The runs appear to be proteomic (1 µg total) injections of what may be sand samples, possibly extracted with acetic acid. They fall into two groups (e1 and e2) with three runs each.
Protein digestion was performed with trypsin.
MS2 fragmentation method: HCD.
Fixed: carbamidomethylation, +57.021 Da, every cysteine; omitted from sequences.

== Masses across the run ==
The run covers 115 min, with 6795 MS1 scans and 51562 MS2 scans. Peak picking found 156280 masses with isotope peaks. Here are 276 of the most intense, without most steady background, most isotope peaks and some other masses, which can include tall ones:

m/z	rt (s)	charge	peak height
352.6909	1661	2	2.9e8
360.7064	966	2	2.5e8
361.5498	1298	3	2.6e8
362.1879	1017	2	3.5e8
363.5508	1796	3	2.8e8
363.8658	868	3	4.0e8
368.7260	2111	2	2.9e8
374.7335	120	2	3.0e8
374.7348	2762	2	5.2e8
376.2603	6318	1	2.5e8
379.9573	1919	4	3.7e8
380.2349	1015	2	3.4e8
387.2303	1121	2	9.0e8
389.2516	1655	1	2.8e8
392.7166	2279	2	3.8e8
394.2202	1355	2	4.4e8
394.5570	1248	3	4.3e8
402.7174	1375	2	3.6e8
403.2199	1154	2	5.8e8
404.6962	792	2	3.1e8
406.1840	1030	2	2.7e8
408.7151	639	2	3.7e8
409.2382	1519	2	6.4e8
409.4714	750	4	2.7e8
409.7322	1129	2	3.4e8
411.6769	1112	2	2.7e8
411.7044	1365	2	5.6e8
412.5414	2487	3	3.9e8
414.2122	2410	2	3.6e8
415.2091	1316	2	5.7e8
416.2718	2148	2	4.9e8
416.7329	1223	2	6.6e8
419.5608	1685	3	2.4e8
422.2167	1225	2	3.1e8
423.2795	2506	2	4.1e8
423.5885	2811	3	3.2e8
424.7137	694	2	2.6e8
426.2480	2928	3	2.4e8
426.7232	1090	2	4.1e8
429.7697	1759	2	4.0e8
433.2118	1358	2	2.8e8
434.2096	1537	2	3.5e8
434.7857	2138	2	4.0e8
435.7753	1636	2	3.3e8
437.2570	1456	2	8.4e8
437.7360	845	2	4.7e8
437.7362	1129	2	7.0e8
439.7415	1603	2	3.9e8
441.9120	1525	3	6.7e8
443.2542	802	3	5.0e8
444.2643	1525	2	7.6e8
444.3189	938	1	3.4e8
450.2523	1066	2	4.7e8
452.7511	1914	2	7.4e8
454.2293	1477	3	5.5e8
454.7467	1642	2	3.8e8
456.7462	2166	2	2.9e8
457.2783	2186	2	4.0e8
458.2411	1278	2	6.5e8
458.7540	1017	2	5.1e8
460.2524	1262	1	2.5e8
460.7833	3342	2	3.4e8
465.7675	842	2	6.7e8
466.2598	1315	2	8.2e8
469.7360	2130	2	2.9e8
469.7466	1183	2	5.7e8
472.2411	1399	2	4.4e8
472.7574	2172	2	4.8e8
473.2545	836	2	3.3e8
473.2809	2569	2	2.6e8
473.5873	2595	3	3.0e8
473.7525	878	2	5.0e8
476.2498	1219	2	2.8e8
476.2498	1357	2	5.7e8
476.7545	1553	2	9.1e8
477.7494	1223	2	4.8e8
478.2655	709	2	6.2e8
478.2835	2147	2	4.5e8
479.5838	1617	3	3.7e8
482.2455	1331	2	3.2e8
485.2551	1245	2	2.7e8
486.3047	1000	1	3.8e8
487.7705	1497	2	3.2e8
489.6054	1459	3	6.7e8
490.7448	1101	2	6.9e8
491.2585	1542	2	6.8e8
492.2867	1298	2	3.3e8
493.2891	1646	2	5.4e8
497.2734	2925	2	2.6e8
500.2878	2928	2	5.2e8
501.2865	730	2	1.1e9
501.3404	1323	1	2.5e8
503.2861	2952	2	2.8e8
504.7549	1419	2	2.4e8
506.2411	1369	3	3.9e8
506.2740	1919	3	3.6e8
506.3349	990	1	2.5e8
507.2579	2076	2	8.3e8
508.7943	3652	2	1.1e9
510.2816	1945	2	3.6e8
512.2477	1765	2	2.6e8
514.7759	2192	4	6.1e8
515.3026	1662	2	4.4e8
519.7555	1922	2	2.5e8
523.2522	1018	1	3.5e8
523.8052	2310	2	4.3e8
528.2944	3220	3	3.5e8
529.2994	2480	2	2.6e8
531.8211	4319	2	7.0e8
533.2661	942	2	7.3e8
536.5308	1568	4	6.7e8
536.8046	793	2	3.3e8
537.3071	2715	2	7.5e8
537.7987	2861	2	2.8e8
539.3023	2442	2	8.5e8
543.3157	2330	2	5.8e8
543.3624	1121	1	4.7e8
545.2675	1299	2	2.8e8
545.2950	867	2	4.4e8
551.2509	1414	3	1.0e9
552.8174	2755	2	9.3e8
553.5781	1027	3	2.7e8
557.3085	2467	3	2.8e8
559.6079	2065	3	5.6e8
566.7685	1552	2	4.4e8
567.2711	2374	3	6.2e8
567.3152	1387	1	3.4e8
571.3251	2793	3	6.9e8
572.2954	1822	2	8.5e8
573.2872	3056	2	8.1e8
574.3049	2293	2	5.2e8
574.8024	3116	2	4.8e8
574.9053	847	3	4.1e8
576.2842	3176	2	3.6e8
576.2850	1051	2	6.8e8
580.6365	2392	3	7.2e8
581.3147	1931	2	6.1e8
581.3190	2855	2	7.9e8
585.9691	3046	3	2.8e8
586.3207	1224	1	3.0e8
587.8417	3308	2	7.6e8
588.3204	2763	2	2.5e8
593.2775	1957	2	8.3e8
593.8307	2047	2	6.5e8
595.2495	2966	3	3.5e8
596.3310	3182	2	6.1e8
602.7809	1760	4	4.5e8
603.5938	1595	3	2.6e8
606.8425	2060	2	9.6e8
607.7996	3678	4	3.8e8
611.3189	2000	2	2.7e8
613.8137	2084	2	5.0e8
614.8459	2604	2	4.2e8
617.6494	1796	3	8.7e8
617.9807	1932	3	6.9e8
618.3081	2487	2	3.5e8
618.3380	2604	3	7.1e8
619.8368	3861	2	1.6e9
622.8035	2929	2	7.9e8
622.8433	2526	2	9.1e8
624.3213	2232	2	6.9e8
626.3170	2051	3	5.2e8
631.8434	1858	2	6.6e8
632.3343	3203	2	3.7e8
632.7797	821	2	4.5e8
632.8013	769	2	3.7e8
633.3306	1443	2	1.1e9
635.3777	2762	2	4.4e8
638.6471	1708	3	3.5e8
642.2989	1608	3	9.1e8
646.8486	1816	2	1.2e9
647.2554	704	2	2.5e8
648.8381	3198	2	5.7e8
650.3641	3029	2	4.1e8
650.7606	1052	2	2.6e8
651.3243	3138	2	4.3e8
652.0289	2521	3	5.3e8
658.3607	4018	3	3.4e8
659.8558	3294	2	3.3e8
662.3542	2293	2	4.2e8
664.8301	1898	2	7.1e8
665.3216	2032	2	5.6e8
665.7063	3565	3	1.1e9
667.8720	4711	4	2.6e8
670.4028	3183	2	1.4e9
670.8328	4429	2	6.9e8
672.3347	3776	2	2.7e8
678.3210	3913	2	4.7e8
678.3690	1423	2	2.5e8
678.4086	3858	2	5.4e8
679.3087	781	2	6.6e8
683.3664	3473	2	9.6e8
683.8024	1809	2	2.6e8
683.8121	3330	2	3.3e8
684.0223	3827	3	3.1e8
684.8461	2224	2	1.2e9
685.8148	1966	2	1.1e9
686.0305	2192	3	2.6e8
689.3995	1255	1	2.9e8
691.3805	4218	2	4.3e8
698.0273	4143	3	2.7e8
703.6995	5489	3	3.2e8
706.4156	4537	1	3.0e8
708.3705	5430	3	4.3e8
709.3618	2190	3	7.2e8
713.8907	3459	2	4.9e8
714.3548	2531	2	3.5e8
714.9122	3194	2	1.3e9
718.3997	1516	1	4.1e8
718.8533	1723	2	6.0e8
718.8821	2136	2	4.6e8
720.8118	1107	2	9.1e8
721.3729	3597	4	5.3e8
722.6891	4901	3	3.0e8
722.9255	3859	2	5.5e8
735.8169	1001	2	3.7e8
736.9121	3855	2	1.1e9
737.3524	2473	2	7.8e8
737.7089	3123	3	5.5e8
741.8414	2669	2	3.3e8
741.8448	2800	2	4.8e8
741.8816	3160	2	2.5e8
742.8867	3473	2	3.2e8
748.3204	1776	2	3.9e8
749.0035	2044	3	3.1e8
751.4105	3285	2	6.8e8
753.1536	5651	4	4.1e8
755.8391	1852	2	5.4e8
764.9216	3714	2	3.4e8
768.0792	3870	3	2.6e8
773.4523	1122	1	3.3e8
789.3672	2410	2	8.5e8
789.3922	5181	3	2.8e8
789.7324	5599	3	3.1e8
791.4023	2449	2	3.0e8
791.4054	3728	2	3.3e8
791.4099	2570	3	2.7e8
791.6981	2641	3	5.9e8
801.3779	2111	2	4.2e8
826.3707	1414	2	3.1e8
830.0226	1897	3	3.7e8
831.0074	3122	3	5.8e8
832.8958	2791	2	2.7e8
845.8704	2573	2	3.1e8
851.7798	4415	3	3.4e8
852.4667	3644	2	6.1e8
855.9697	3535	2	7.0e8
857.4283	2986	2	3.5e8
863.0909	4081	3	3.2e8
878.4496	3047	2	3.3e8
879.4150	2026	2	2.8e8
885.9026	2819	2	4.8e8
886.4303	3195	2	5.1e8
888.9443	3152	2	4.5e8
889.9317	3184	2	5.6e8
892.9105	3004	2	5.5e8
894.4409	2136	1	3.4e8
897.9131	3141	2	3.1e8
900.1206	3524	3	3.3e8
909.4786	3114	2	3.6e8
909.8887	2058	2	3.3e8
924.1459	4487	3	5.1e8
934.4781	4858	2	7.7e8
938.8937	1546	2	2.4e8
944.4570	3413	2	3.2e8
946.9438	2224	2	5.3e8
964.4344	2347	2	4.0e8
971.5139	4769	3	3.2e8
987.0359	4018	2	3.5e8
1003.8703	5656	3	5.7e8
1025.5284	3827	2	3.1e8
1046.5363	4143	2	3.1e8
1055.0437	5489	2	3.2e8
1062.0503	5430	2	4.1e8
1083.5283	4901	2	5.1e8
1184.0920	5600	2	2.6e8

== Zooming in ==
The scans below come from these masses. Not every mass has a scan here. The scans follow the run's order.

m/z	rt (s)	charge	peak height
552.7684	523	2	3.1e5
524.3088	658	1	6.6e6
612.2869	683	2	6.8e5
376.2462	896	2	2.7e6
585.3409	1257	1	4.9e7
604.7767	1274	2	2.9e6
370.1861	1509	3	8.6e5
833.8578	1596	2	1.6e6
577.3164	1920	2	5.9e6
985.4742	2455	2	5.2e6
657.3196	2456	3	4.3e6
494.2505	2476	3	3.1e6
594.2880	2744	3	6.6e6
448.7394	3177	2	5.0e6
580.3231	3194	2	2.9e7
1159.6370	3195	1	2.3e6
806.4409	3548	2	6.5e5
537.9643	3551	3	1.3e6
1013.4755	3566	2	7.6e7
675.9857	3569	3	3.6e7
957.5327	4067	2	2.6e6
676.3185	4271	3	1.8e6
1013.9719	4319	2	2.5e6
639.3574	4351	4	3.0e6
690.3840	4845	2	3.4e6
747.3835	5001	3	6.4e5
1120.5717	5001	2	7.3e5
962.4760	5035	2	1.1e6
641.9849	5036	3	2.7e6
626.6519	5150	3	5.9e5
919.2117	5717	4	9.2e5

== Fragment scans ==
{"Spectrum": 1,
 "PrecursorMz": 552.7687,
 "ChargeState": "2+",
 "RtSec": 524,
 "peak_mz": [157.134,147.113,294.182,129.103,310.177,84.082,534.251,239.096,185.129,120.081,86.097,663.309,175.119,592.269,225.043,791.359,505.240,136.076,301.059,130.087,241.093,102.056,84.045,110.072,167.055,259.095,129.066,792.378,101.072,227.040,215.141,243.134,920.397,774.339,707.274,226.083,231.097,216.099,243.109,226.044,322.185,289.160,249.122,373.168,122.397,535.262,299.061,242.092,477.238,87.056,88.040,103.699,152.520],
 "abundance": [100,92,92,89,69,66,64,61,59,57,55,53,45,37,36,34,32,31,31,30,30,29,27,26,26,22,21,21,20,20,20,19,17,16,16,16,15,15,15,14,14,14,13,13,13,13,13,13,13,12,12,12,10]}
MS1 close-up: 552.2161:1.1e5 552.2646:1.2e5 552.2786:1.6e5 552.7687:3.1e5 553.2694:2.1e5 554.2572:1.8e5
Best match: ALEQASSENR
P(correct): 0.99
Also possible: -
Assignments: a2 = 157.134; b2 = 185.129; imm(L/I) = 86.097; y6 = 663.309; y1 = 175.119; y5 = 592.269; y7 = 791.359; y4 = 505.240; imm(E) = 102.056; imm(E-H2O) = 84.045; imm(Q) = 101.072; y8 = 920.397; y7-NH3 = 774.339; y2 = 289.160; imm(N) = 87.056

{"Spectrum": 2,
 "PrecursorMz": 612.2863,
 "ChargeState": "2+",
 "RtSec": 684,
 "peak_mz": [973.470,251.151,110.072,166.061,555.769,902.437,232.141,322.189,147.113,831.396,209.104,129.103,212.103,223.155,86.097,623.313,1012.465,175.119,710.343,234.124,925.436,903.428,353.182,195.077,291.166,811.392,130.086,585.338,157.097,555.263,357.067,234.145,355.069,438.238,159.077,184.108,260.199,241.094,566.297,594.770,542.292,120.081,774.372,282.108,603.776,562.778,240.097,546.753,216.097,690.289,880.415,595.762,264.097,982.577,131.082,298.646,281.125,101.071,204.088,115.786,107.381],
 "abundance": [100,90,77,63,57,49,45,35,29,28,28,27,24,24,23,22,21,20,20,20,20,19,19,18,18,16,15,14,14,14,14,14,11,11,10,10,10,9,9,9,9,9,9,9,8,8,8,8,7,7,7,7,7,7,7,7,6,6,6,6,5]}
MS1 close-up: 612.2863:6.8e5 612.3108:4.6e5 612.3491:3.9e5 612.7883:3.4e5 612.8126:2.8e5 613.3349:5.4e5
Best match: NPSNTSGGAFGSK
P(correct): 0.99
Also possible: -
Assignments: y1 = 147.113; y1-H2O = 129.103; b2 = 212.103; y7 = 623.313; y11 = 1012.465; y8 = 710.343; y10 = 925.436; b2-NH3 = 195.077; y3 = 291.166; y9 = 811.392; y1-NH3 = 130.086; y12++ = 555.263; y2 = 234.145; y4 = 438.238; a2 = 184.108; y6 = 566.297; imm(F) = 120.081; b3-NH3 = 282.108; p-NH3++ = 603.776; y12-NH3++ = 546.753; b3-H2O = 281.125

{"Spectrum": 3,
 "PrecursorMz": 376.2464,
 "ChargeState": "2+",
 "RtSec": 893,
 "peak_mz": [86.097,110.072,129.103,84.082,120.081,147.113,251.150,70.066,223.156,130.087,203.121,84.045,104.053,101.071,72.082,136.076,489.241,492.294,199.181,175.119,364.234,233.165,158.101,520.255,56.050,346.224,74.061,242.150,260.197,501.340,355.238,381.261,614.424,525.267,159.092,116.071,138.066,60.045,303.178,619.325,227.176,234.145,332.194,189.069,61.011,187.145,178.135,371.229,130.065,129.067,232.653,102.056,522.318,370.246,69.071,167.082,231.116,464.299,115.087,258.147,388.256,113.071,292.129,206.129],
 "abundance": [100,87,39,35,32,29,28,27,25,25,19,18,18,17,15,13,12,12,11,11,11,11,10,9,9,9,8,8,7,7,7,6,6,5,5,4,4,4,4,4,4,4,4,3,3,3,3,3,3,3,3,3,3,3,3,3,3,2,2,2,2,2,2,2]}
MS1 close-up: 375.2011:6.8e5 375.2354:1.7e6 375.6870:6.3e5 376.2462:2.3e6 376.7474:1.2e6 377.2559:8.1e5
Best match: none found

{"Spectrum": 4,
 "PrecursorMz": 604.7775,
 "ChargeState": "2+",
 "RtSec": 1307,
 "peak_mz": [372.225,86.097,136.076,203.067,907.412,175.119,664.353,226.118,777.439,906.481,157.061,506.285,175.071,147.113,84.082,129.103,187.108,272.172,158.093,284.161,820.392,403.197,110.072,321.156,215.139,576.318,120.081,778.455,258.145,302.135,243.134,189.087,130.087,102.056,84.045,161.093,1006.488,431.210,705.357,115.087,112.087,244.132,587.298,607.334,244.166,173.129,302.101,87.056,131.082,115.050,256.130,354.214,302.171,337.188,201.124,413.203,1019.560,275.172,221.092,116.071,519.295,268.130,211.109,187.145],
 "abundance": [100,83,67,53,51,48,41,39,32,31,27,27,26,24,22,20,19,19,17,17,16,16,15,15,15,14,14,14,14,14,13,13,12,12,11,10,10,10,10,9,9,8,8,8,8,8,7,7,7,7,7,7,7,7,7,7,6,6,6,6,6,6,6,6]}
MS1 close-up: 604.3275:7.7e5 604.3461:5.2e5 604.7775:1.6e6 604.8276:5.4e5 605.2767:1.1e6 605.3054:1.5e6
Best match: SDVSDEGFPQK
P(correct): 0.99
Also possible: -
Assignments: y3 = 372.225; b2 = 203.067; y8 = 907.412; a2 = 175.071; y1 = 147.113; imm(K-NH3) = 84.082; y1-H2O = 129.103; y7 = 820.392; y5 = 576.318; imm(F) = 120.081; y2-NH3 = 258.145; b3 = 302.135; y1-NH3 = 130.087; imm(E) = 102.056; imm(E-H2O) = 84.045; y9 = 1006.488; y6 = 705.357; internal DEG = 302.101; y3-H2O = 354.214; y2 = 275.172; y4 = 519.295
Apparently also in the isolation window: TSIELGTPHPR, 2+, precursor 604.32. Ions: y1 = 175.119; b2 = 189.087; y2 = 272.172; b3 = 302.171; y4 = 506.285; y5 = 607.334; y6 = 664.353; y7 = 777.439; y8 = 906.481; y9 = 1019.560

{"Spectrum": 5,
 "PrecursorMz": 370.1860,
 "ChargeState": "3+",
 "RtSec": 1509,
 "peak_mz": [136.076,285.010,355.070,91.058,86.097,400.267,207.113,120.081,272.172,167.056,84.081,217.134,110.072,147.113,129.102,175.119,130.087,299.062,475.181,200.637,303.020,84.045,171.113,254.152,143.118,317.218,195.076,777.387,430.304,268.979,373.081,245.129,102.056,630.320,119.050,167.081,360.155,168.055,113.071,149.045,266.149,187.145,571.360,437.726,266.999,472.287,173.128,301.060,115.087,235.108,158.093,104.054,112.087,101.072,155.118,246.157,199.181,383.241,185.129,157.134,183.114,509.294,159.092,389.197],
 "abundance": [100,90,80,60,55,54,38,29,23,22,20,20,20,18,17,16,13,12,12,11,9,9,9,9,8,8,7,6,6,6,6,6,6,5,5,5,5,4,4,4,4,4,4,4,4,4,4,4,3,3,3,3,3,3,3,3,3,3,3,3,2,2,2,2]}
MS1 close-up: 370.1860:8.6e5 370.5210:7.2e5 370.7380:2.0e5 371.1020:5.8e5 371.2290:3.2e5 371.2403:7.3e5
Best match: AYPFDDPRK
P(correct): 0.99
Also possible: -
Assignments: imm(Y) = 136.076; y3 = 400.267; a2 = 207.113; imm(F) = 120.081; imm(K-NH3) = 84.081; y1 = 147.113; y1-H2O = 129.102; y1-NH3 = 130.087; internal PFDD = 475.181; y3++ = 200.637; y6 = 777.387; y5 = 630.320; internal PFD = 360.155; y7++ = 437.726; b2 = 235.108; imm(R-NH3) = 112.087; y3-NH3 = 383.241; y6++ = 389.197

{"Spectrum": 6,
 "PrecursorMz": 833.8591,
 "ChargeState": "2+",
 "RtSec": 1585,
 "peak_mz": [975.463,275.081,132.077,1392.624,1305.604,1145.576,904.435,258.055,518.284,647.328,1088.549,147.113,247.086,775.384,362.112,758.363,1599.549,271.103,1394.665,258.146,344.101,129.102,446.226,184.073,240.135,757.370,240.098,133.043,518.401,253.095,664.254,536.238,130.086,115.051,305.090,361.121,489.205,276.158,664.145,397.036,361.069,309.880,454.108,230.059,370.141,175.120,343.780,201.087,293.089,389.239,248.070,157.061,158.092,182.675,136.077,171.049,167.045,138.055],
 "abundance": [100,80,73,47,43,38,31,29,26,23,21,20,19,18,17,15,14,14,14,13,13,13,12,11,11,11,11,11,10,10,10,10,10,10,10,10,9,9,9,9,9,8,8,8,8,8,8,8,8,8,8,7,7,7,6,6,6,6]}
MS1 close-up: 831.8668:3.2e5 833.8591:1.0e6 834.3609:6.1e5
Best match: NCSCGLAEQEELEK
P(correct): 0.99
Also possible: -
Assignments: y8 = 975.463; b2 = 275.081; y12 = 1392.624; y11 = 1305.604; y10 = 1145.576; y7 = 904.435; b2-NH3 = 258.055; y4 = 518.284; y5 = 647.328; y9 = 1088.549; y1 = 147.113; a2 = 247.086; y6 = 775.384; b3 = 362.112; y6-NH3 = 758.363; y2-H2O = 258.146; b3-H2O = 344.101; y1-H2O = 129.102; y6-H2O = 757.370; imm(C(cam)) = 133.043; y1-NH3 = 130.086; internal SCG = 305.090; y2 = 276.158; internal CS-H2O = 230.059; internal AE = 201.087; y3 = 389.239; internal CS = 248.070

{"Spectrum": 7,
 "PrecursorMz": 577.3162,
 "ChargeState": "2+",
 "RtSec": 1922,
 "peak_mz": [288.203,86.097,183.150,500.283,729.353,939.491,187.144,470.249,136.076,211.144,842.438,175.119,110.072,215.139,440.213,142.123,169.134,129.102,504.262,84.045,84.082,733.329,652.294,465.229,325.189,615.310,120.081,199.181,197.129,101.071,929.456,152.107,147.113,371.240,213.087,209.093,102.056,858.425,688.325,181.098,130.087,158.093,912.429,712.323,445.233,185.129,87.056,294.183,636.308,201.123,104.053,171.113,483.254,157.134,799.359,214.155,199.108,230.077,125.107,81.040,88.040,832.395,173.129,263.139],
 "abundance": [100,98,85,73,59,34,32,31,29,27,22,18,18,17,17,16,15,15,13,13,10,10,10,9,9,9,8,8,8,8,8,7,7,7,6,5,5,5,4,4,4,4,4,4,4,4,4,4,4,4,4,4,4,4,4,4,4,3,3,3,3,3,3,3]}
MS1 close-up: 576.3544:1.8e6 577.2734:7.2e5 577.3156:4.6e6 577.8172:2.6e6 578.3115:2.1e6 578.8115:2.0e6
Best match: LTPINDPDLR
P(correct): 0.99
Also possible: -
Assignments: y2 = 288.203; imm(L/I) = 86.097; internal PI-CO = 183.150; y4 = 500.283; y6 = 729.353; y8 = 939.491; a2 = 187.144; y8++ = 470.249; internal PI = 211.144; y7 = 842.438; y1 = 175.119; b2 = 215.139; internal PIND = 440.213; internal PINDPD = 652.294; internal PIN = 325.189; y5 = 615.310; b2-H2O = 197.129; internal DP = 213.087; internal TP-H2O = 181.098; y1-NH3 = 158.093; y6-NH3 = 712.323; imm(N) = 87.056; b3-H2O = 294.183; internal TP-CO = 171.113; y4-NH3 = 483.254; internal TP = 199.108; internal ND = 230.077; imm(D) = 88.040

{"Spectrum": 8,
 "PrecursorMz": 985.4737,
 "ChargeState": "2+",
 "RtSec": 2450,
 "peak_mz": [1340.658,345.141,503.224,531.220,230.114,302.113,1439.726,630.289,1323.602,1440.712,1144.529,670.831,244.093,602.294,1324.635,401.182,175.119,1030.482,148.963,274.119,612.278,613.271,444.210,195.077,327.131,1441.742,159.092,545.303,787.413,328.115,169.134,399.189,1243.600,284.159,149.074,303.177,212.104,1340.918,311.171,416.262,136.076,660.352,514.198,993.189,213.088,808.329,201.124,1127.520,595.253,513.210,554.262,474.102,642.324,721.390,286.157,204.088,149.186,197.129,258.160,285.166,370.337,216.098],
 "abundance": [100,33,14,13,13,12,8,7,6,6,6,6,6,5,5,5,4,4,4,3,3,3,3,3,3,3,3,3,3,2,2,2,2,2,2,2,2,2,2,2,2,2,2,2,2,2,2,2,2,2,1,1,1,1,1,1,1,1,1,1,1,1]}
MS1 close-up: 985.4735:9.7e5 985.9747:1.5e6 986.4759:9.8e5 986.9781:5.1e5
Best match: TQDWVPVNNEQNELQR
P(correct): 0.99
Also possible: -
Assignments: y11 = 1340.658; b3 = 345.141; a4 = 503.224; b4 = 531.220; b2 = 230.114; internal DW = 302.113; y12 = 1439.726; b5 = 630.289; y9 = 1144.529; y11++ = 670.831; internal QD = 244.093; a5 = 602.294; internal DWV = 401.182; y1 = 175.119; internal DW-CO = 274.119; b5-H2O = 612.278; b3-H2O = 327.131; imm(W) = 159.092; y4 = 545.303; y6 = 787.413; b3-NH3 = 328.115; internal VP-CO = 169.134; y10 = 1243.600; y2 = 303.177; b2-H2O = 212.104; internal PVN = 311.171; y3 = 416.262; b4-NH3 = 514.198; b2-NH3 = 213.088; b4-H2O = 513.210; internal PVNNE = 554.262; y5-NH3 = 642.324; internal WV = 286.157; internal VP = 197.129; internal WV-CO = 258.160; y2-H2O = 285.166; internal QD-CO = 216.098

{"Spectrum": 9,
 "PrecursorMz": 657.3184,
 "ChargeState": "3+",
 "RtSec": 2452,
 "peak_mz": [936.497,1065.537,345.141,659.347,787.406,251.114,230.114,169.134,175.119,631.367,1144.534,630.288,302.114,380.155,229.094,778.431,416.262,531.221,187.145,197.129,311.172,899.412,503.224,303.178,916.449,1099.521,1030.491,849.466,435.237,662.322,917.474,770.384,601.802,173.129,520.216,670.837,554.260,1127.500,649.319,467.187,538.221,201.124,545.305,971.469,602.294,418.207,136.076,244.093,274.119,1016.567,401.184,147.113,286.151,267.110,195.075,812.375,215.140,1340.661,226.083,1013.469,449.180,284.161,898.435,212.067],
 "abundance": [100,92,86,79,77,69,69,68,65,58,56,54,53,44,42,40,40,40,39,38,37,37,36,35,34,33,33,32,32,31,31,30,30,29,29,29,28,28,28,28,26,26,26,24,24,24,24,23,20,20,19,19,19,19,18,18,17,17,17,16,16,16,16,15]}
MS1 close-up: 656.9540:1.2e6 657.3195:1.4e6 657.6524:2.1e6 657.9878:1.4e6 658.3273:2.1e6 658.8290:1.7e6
The same neutral mass as scan 8, in a different charge state and at about the same time. Recurring here: scan 8's y1, y2, y3, y4, y6, y9, y11 and y11++.
Best match: TQDWVPVNNEQNELQR
P(correct): 0.99
Also possible: -
Assignments: b3 = 345.141; y5 = 659.347; y6 = 787.406; b2 = 230.114; y1 = 175.119; y9 = 1144.534; b5 = 630.288; y3 = 416.262; b4 = 531.221; internal PVN = 311.172; a4 = 503.224; y2 = 303.178; y7 = 916.449; y8 = 1030.491; y11-NH3++ = 662.322; y6-NH3 = 770.384; y11++ = 670.837; internal PVNNE = 554.260; y9-NH3 = 1127.500; y4 = 545.305; a5 = 602.294; internal DWV = 401.184; y2-NH3 = 286.151; y11 = 1340.661; y8-NH3 = 1013.469; y7-H2O = 898.435

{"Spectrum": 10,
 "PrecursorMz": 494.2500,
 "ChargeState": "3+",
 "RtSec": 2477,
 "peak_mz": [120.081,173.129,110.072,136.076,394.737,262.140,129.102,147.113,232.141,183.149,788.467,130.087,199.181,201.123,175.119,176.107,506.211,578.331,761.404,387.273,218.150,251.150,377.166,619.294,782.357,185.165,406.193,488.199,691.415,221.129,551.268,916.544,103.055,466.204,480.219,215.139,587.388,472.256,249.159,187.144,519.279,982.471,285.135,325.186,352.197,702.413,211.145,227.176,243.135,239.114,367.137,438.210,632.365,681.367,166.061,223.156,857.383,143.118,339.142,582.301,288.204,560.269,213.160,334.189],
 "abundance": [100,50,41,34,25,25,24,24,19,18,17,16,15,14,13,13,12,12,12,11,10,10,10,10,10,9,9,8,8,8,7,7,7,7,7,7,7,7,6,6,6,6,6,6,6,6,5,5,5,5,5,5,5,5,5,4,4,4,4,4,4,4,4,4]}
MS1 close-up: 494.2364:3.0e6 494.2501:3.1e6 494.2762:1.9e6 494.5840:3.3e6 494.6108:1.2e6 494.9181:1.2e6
Best match: FTLHTVYIEDDK
P(correct): 0.99
Also possible: -
Assignments: imm(F) = 120.081; internal TV-CO = 173.129; imm(H) = 110.072; imm(Y) = 136.076; y2 = 262.140; y1-H2O = 129.102; y1 = 147.113; y1-NH3 = 130.087; internal TV = 201.123; y4 = 506.211; internal LH = 251.150; y3 = 377.166; y5 = 619.294; y6 = 782.357; y4-H2O = 488.199; a2 = 221.129; y9-H2O++ = 551.268; internal TL = 215.139; internal TL-CO = 187.144; y8 = 982.471; internal TLH = 352.197; internal IE = 243.135; internal HT = 239.114; b6-H2O = 681.367; internal LH-CO = 223.156; b5-H2O = 582.301; y9++ = 560.269; internal TLH-H2O = 334.189

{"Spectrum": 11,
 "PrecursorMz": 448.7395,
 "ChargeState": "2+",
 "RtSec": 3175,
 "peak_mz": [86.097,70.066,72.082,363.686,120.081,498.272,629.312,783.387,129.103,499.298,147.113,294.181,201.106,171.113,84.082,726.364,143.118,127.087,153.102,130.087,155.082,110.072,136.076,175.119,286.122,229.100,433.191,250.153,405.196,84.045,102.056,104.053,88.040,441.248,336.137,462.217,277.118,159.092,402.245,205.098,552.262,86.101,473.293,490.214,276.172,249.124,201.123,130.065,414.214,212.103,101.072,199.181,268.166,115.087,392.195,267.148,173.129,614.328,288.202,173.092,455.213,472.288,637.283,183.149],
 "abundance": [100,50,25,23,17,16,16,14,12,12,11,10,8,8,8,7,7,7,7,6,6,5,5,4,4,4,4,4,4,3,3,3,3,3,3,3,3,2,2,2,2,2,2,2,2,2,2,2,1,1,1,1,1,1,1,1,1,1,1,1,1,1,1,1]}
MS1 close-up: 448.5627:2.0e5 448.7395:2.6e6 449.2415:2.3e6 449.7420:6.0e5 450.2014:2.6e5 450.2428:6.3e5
Best match: LGPMGFFK
P(correct): 0.99
Also possible: -
Assignments: imm(L/I) = 86.097; imm(P) = 70.066; y6++ = 363.686; imm(F) = 120.081; y4 = 498.272; y5 = 629.312; y7 = 783.387; y1-H2O = 129.103; y1 = 147.113; y2 = 294.181; internal PM-CO = 201.106; b2 = 171.113; imm(K-NH3) = 84.082; y6 = 726.364; a2 = 143.118; internal GP-CO = 127.087; b2-H2O = 153.102; y1-NH3 = 130.087; internal GP = 155.082; internal GPM = 286.122; internal PM = 229.100; internal PMGF = 433.191; b3-H2O = 250.153; imm(M) = 104.053; y3 = 441.248; internal MGF = 336.137; internal GF = 205.098; y2-H2O = 276.172; b3 = 268.166; y7++ = 392.195

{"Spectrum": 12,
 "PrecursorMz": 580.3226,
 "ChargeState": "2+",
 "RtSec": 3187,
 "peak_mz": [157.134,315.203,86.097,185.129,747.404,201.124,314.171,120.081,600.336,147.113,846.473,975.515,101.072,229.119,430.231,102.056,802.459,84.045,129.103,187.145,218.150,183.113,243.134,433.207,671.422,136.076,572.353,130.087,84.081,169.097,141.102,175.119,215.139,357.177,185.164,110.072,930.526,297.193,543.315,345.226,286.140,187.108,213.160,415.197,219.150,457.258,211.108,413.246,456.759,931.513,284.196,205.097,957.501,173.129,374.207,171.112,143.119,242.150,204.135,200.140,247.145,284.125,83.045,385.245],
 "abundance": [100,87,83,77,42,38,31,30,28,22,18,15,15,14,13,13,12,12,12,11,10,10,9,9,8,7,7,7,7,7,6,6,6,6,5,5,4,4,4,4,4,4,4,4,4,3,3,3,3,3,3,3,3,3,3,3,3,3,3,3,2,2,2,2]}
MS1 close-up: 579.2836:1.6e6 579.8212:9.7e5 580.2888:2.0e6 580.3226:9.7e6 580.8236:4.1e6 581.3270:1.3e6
Best match: ALEVFGLDPAK
P(correct): 0.99
Also possible: -
Assignments: a2 = 157.134; y3 = 315.203; imm(L/I) = 86.097; b2 = 185.129; y7 = 747.404; y2-NH3 = 201.124; b3 = 314.171; imm(F) = 120.081; y6 = 600.336; y1 = 147.113; y8 = 846.473; y9 = 975.515; internal EV = 229.119; y4 = 430.231; imm(E) = 102.056; imm(E-H2O) = 84.045; y1-H2O = 129.103; y2 = 218.150; internal LE = 243.134; internal EVFG = 433.207; y1-NH3 = 130.087; imm(K-NH3) = 84.081; internal PA = 169.097; internal PA-CO = 141.102; internal LE-CO = 215.139; y3-H2O = 297.193; y5 = 543.315; internal GLD = 286.140; internal VF-CO = 219.150; internal EV-H2O = 211.108; internal FG = 205.097; y9-H2O = 957.501; y7++ = 374.207; internal GL = 171.112; internal GL-CO = 143.119; y2-H2O = 200.140; internal VF = 247.145; internal DPA = 284.125

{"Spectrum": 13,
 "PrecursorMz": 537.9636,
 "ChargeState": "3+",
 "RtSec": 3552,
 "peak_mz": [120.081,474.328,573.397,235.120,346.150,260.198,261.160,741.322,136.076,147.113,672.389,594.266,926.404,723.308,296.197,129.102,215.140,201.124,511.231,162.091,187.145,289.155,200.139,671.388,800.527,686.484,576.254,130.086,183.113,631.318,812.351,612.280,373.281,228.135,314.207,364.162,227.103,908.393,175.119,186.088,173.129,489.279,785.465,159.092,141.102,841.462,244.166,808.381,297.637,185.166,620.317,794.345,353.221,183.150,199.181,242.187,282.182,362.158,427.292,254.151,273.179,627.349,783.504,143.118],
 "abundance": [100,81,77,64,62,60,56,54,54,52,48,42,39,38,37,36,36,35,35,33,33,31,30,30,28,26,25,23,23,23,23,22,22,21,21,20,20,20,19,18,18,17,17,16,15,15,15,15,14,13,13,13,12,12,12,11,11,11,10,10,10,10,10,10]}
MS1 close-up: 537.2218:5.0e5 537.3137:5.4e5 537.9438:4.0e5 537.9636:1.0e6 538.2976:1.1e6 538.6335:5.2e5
Best match: HPEFTEANLVTLLK
P(correct): 0.99
Also possible: -
Assignments: imm(F) = 120.081; y4 = 474.328; y5 = 573.397; b2 = 235.120; b3-H2O = 346.150; y2 = 260.198; b6 = 741.322; y1 = 147.113; b5-H2O = 594.266; b8 = 926.404; b6-H2O = 723.308; internal LVT-H2O = 296.197; y1-H2O = 129.102; internal TL = 215.140; internal VT = 201.124; b4 = 511.231; y3++ = 187.145; internal NL-CO = 200.139; y7 = 800.527; y6 = 686.484; y1-NH3 = 130.086; internal VT-H2O = 183.113; b5 = 612.280; y3 = 373.281; internal NL = 228.135; internal LVT = 314.207; b3 = 364.162; internal PE = 227.103; b8-H2O = 908.393; internal AN = 186.088; internal VT-CO = 173.129; b5-H2O++ = 297.637; b7-H2O = 794.345; y2-H2O = 242.187; b6-H2O++ = 362.158; internal LVTL = 427.292; y7-NH3 = 783.504

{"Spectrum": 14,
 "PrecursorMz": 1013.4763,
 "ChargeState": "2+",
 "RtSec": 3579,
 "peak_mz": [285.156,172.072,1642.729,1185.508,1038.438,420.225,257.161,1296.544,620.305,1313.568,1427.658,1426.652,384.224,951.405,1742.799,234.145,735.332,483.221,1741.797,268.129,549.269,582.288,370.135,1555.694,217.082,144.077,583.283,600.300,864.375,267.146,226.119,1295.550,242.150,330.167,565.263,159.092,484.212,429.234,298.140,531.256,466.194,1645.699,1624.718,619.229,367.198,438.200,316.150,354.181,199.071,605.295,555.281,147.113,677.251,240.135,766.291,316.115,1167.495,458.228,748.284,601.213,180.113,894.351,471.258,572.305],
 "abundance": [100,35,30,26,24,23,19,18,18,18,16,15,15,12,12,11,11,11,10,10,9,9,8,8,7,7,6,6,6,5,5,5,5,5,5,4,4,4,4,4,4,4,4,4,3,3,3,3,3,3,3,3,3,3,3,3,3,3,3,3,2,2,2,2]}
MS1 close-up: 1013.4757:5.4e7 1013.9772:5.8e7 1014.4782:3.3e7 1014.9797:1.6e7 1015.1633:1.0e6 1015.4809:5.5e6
Best match: NGLVSEIQFSSEDAEWSK
P(correct): 0.99
Also possible: -
Assignments: b3 = 285.156; b2 = 172.072; y14 = 1642.729; y10 = 1185.508; y9 = 1038.438; y3 = 420.225; a3 = 257.161; y11-NH3 = 1296.544; y5 = 620.305; y11 = 1313.568; y12 13C = 1427.658; y12 = 1426.652; b4 = 384.224; y8 = 951.405; y15 13C = 1742.799; y2 = 234.145; y6 = 735.332; y15 = 1741.797; b3-NH3 = 268.129; y4 = 549.269; b6-H2O = 582.288; y13 = 1555.694; internal SE = 217.082; a2 = 144.077; b6 = 600.300; y7 = 864.375; b3-H2O = 267.146; y11-H2O = 1295.550; internal IQ = 242.150; internal SEI = 330.167; imm(W) = 159.092; internal LVSE = 429.234; internal VSE-H2O = 298.140; y4-H2O = 531.256; y14-H2O = 1624.718; b4-NH3 = 367.198; internal VSE = 316.150; internal SE-H2O = 199.071; y1 = 147.113; internal EDA = 316.115; y10-H2O = 1167.495; internal SEIQ = 458.228; b5 = 471.258; a6 = 572.305

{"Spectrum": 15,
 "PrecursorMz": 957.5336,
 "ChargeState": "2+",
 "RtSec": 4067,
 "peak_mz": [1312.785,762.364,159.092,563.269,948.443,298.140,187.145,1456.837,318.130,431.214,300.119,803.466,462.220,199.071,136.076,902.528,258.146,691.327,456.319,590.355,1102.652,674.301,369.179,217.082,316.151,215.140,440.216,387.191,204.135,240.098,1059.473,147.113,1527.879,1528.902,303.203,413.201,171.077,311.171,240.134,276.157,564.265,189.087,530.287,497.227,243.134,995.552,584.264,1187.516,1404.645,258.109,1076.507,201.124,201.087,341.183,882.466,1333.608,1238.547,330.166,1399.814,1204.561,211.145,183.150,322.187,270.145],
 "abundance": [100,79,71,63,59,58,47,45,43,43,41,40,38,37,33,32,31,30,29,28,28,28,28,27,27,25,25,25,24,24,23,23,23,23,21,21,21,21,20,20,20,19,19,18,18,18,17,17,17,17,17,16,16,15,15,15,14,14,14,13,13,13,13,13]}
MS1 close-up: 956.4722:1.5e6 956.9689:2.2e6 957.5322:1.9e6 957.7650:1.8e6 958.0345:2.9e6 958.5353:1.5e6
Best match: ESVAAGSPLSIVNVSSIVGK
P(correct): 0.99
Also possible: -
Assignments: y13 = 1312.785; b3-H2O = 298.140; y15 = 1456.837; y8 = 803.466; b2-H2O = 199.071; y9 = 902.528; internal SVA = 258.146; y6 = 590.355; y11 = 1102.652; b4-H2O = 369.179; b2 = 217.082; b3 = 316.151; b5-H2O = 440.216; b4 = 387.191; y2 = 204.135; y1 = 147.113; y16 = 1527.879; y3 = 303.203; internal SVA-H2O = 240.134; a2 = 189.087; b7-H2O = 584.264; y14 = 1399.814
Apparently also in the isolation window: TSELVYNQESEWAEQQWAQTGEEK, 3+, precursor 957.43. Ions: y2 = 276.157; b3 = 318.130; b4 = 431.214; y4 = 462.220; y5 = 563.269; y6 = 691.327; y7 = 762.364; y8 = 948.443; y9 = 1076.507; y10 = 1204.561; y11 = 1333.608; y12 = 1404.645

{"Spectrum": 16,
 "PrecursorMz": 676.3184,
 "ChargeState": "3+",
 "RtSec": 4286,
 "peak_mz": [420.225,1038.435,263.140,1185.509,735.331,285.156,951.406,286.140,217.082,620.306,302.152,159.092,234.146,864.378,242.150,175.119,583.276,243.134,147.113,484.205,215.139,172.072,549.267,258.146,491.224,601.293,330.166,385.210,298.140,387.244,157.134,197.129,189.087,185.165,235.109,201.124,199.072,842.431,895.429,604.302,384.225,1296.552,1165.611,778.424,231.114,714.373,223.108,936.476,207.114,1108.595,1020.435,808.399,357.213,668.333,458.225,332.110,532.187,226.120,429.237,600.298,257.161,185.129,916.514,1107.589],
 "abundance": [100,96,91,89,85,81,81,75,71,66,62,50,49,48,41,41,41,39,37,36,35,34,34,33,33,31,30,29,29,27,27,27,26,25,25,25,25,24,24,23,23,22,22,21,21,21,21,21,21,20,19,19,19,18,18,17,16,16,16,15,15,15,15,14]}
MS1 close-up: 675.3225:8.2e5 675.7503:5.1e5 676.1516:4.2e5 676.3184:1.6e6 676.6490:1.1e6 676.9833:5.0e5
Against scan 14, this peptide measures about 1.00 Da heavier. The peaks in common include that scan's y3, y4, y5, y6, y7, y8, y9 and y10. Shifted by that mass: scan 14's b4 to 385.210, b6 to 601.293.
Best match: N(+0.98)GLVSEIQFSSEDAEWSK
P(correct): 0.55
Also possible: NGLVSEIQFSSEDAEWSK picked at isotope +1 (prob. 0.05); something unlisted (prob. 0.40)
A deamidated peptide is hard to tell from a heavier isotope of the unmodified one.
Assignments under the best match: y3 = 420.225; y9 = 1038.435; y10 = 1185.509; y6 = 735.331; y8 = 951.406; b3 = 286.140; internal SE = 217.082; y5 = 620.306; imm(W) = 159.092; y2 = 234.146; y7 = 864.378; internal IQ = 242.150; b6-H2O = 583.276; internal EI = 243.134; y1 = 147.113; internal EI-CO = 215.139; y4 = 549.267; a3 = 258.146; b6 = 601.293; internal SEI = 330.166; b4 = 385.210; internal SE-CO = 189.087; internal FS = 235.109; internal SE-H2O = 199.072; b8 = 842.431; y11-NH3 = 1296.552; b7 = 714.373; internal FS-CO = 207.114; y9-H2O = 1020.435; a4 = 357.213; internal SEIQ = 458.225; internal SED = 332.110; internal LVSE = 429.237

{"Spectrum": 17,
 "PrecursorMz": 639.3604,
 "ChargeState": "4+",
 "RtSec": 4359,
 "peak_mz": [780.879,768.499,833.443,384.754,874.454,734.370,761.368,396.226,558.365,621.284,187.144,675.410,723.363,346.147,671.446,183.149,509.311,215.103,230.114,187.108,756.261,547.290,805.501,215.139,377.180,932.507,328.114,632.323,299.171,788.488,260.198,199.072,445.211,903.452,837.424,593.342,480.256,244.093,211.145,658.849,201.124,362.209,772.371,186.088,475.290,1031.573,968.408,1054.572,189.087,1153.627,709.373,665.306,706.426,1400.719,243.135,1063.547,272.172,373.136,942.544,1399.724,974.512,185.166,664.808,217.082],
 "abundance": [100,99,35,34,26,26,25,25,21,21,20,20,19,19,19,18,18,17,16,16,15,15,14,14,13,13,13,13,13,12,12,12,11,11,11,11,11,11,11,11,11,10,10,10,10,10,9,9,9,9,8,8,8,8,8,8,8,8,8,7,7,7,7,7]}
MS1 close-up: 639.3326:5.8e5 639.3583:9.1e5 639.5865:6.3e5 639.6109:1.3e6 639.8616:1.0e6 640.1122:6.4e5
Best match: TIQHILVHMENEDILPLGQILK
P(correct): 0.99
Also possible: -
Assignments: b13++ = 780.879; y7 = 768.499; y7++ = 384.754; internal PLGQ = 396.226; y5 = 558.365; y3++ = 187.144; b12++ = 723.363; y6 = 671.446; internal LP-CO = 183.149; internal PLGQI = 509.311; b7 = 805.501; b2 = 215.139; internal LGQ = 299.171; y2 = 260.198; b14++ = 837.424; b5 = 593.342; b4 = 480.256; internal EN = 244.093; internal LP = 211.145; b11++ = 658.849; b13-NH3++ = 772.371; internal GQ = 186.088; b6 = 706.426; internal ENE = 373.136; b8 = 942.544

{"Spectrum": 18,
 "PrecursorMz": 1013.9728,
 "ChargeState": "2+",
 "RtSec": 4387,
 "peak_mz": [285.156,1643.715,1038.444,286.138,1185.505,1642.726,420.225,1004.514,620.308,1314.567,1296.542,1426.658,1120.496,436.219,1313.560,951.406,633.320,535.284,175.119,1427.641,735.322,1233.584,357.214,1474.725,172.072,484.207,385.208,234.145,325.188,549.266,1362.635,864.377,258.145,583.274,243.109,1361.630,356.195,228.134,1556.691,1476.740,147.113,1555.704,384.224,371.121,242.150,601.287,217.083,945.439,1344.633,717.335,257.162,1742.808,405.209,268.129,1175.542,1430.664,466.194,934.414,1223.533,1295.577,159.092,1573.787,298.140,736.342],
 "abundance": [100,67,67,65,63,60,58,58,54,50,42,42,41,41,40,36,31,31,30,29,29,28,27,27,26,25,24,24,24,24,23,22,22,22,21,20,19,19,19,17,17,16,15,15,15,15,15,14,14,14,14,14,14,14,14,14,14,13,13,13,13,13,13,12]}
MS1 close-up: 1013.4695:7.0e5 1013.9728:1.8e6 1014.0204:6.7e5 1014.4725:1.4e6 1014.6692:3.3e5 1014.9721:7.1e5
Compared with scan 14, this peptide measures about 0.99 Da heavier. The peaks in common include that scan's y7, y8, y9, y10, y11, y12, y13 and y14. Shifted by that mass: that scan's b4 to 385.208, b6 to 601.287.
Best match: N(+0.98)GLVSEIQFSSEDAEWSK
P(correct): 0.75
Also possible: NGLVSEIQFSSEDAEWSK picked at isotope +1 (prob. 0.15)
Assignments under the best match: y14 13C = 1643.715; y9 = 1038.444; b3 = 286.138; y10 = 1185.505; y14 = 1642.726; y3 = 420.225; y5 = 620.308; y11 13C = 1314.567; y11-NH3 = 1296.542; y12 = 1426.658; y11 = 1313.560; y8 = 951.406; y6 = 735.322; a4 = 357.214; b4 = 385.208; y2 = 234.145; y4 = 549.266; y7 = 864.377; a3 = 258.145; b6-H2O = 583.274; y1 = 147.113; y13 = 1555.704; internal IQ = 242.150; b6 = 601.287; internal SE = 217.083; b3-H2O = 268.129; y11-H2O = 1295.577; imm(W) = 159.092

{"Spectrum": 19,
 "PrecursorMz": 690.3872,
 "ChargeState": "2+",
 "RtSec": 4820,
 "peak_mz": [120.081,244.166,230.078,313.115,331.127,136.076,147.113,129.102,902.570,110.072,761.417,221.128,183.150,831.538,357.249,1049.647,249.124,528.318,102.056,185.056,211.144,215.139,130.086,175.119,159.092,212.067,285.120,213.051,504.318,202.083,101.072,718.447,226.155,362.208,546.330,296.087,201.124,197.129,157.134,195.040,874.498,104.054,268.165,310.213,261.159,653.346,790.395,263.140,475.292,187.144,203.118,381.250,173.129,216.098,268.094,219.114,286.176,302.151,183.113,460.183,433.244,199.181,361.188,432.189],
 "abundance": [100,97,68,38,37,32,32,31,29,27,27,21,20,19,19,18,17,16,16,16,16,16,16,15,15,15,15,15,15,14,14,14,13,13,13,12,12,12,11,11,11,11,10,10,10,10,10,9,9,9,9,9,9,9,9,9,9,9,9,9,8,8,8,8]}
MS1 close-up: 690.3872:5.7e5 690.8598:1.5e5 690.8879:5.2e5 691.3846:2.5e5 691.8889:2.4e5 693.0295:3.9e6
Best match: DNTFALTIFLPK
P(correct): 0.99
Also possible: -
Assignments: imm(F) = 120.081; y2 = 244.166; b2 = 230.078; b3-H2O = 313.115; b3 = 331.127; y1 = 147.113; y1-H2O = 129.102; y8 = 902.570; internal TF-CO = 221.128; internal LP-CO = 183.150; y7 = 831.538; y3 = 357.249; y9 = 1049.647; internal TF = 249.124; internal LP = 211.144; internal LT = 215.139; y1-NH3 = 130.086; b2-H2O = 212.067; b2-NH3 = 213.051; y4 = 504.318; a2 = 202.083; y6 = 718.447; y2-H2O = 226.155; internal TIF = 362.208; internal LT-H2O = 197.129; internal ALT-H2O = 268.165; internal IF = 261.159; internal LTIF = 475.292; internal LT-CO = 187.144; internal NT = 216.098; internal FA = 219.114; internal ALT = 286.176; b4-H2O = 460.183; internal TFAL = 433.244

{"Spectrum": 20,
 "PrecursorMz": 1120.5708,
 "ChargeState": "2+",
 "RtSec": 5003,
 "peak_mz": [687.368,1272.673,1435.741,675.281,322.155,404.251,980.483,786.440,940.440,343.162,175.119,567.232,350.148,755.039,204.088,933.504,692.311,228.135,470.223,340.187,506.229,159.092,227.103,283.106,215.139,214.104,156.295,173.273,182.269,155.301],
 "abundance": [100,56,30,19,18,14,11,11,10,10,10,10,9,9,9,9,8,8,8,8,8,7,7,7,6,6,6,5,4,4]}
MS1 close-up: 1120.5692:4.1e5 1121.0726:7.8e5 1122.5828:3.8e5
Best match: WYLDNIYPELFVPGESVAK
P(correct): 0.90
Also possible: -
Assignments: y7 = 687.368; y12 = 1272.673; y13 = 1435.741; b5-NH3 = 675.281; a2 = 322.155; y4 = 404.251; y8 = 786.440; internal LDN = 343.162; b2 = 350.148; y9 = 933.504; b5 = 692.311; internal NI = 228.135; internal PGESV = 470.223; internal PEL = 340.187; imm(W) = 159.092; internal PE = 227.103

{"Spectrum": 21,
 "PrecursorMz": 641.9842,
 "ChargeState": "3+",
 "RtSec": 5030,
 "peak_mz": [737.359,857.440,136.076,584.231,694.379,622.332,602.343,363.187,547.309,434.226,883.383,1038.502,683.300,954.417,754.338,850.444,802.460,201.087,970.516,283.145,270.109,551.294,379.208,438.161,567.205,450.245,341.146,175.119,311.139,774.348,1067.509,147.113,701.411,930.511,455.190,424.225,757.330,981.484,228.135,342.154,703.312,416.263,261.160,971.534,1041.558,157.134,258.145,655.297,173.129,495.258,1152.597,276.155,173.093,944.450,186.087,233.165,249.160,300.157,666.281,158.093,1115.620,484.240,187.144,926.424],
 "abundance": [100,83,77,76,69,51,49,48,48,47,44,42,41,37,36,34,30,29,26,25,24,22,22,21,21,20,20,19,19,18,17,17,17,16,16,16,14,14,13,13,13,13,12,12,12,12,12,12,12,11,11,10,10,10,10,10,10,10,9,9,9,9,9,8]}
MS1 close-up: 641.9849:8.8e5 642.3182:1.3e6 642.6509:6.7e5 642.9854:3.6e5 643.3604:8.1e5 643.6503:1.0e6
Best match: PGDANEVAEAIYFLASEK
P(correct): 0.99
Also possible: -
Assignments: y7 = 857.440; imm(Y) = 136.076; b6 = 584.231; y6 = 694.379; y3 = 363.187; y5 = 547.309; y4 = 434.226; b9 = 883.383; b7 = 683.300; b10 = 954.417; b8 = 754.338; internal AE = 201.087; y8 = 970.516; internal YF-CO = 283.145; b3 = 270.109; b5-NH3 = 438.161; b6-NH3 = 567.205; b4 = 341.146; internal YF = 311.139; b11 = 1067.509; y1 = 147.113; b5 = 455.190; internal IYF = 424.225; internal FL = 261.160; y9 = 1041.558; y2-H2O = 258.145; internal AIYF = 495.258; y10-H2O = 1152.597; y2 = 276.155; y3-H2O++ = 173.093; internal AN = 186.087; internal FL-CO = 233.165; internal EVA = 300.157; b7-NH3 = 666.281; internal AN-CO = 158.093; a10 = 926.424

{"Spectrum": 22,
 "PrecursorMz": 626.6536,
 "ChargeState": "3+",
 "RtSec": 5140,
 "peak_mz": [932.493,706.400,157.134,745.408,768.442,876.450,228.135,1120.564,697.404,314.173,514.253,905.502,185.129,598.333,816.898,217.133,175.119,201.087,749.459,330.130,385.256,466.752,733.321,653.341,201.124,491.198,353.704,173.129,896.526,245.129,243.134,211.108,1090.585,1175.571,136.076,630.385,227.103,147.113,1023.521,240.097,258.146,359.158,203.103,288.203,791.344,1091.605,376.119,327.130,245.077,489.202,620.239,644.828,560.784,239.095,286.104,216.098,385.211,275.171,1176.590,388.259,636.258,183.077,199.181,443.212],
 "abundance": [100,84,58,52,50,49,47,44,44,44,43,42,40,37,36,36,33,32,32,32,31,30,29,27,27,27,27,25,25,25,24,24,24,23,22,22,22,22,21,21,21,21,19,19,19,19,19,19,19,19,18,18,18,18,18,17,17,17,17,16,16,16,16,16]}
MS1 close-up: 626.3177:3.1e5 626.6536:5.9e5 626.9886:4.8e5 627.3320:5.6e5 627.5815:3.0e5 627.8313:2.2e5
Best match: ALEAEIMPFMDELIQK
P(correct): 0.99
Also possible: -
Assignments: a2 = 157.134; y6 = 745.408; y7 = 876.450; y9 = 1120.564; b3 = 314.173; b5 = 514.253; b2 = 185.129; internal EAE = 330.130; internal PFMDEL = 733.321; internal PFMD = 491.198; y5 = 630.385; y1 = 147.113; y8 = 1023.521; y2-NH3 = 258.146; internal MDE = 376.119; internal MDEL = 489.202; internal PFMDE = 620.239; y9++ = 560.784; b4 = 385.211; y2 = 275.171; y3 = 388.259; internal LEAE = 443.212
Apparently also in the isolation window: TEQVMMALLSLINEPEPSHPIR, 4+, precursor 627.08. Ions: y1 = 175.119; y2 = 288.203; b3 = 359.158; y3 = 385.256; y6 = 706.400; b7 = 791.344; y8 = 932.493

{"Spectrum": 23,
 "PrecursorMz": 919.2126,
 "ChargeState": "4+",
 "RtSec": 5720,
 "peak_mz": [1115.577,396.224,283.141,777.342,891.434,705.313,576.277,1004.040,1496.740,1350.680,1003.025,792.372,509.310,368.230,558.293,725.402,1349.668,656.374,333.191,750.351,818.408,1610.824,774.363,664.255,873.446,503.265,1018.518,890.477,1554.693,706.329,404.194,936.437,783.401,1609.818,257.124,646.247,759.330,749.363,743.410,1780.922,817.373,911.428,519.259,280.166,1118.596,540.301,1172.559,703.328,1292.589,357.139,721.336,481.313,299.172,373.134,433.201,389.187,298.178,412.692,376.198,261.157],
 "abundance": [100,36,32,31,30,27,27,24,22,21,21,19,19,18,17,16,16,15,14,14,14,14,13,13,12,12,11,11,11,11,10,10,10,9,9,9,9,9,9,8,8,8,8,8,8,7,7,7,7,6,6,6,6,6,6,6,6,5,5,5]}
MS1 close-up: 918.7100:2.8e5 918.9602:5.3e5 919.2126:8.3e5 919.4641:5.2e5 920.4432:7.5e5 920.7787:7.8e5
Best match: AGQFVSMAVPSDGSYGIPQGLIFSFPVTIEGGEWK picked at isotope +2
P(correct): 0.99
Also possible: -
Assignments: y10 = 1115.577; internal GIPQ = 396.224; internal PQG = 283.141; b9 = 891.434; y6 = 705.313; y5 = 576.277; y13 = 1496.740; y12 13C = 1350.680; y18++ = 1003.025; b8 = 792.372; internal PQGLI = 509.310; y10++ = 558.293; y12 = 1349.668; internal PQGLIF = 656.374; y2 = 333.191; y7 = 818.408; y14 13C = 1610.824; b8-H2O = 774.363; b9-H2O = 873.446; b5 = 503.265; y9 = 1018.518; y16++ = 890.477; b16 = 1554.693; b4 = 404.194; y14 = 1609.818; b3 = 257.124; y4 = 519.259; internal PVT-H2O = 280.166; internal PVTIE = 540.301; b12-H2O = 1172.559; b7-H2O = 703.328; internal PSDG = 357.139; b7 = 721.336; internal QGL = 299.172; internal EGGE = 373.134; internal VSMA = 389.187; internal PVT = 298.178; a4 = 376.198

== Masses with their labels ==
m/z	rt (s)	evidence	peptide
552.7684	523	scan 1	ALEQASSENR
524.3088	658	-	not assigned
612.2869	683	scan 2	NPSNTSGGAFGSK
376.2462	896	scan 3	not assigned
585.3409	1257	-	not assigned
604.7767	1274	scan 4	SDVSDEGFPQK
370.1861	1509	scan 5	AYPFDDPRK
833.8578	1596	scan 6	NCSCGLAEQEELEK
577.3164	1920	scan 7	LTPINDPDLR
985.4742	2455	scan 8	TQDWVPVNNEQNELQR
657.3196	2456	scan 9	TQDWVPVNNEQNELQR
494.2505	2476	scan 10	FTLHTVYIEDDK
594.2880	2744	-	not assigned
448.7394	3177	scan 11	LGPMGFFK
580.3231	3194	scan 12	ALEVFGLDPAK
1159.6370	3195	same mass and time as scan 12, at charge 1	ALEVFGLDPAK
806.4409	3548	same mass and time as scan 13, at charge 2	HPEFTEANLVTLLK
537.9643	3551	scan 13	HPEFTEANLVTLLK
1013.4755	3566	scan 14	NGLVSEIQFSSEDAEWSK
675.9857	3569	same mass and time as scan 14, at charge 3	NGLVSEIQFSSEDAEWSK
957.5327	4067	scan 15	ESVAAGSPLSIVNVSSIVGK
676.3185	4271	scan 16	N(+0.98)GLVSEIQFSSEDAEWSK (uncertain)
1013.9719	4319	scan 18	N(+0.98)GLVSEIQFSSEDAEWSK (modification uncertain)
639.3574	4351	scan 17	TIQHILVHMENEDILPLGQILK
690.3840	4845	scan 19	DNTFALTIFLPK
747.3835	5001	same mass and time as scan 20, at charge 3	WYLDNIYPELFVPGESVAK
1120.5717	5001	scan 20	WYLDNIYPELFVPGESVAK
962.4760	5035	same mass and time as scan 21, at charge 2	PGDANEVAEAIYFLASEK
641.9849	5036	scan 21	PGDANEVAEAIYFLASEK
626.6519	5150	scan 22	ALEAEIMPFMDELIQK
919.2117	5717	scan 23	AGQFVSMAVPSDGSYGIPQGLIFSFPVTIEGGEWK picked at isotope +2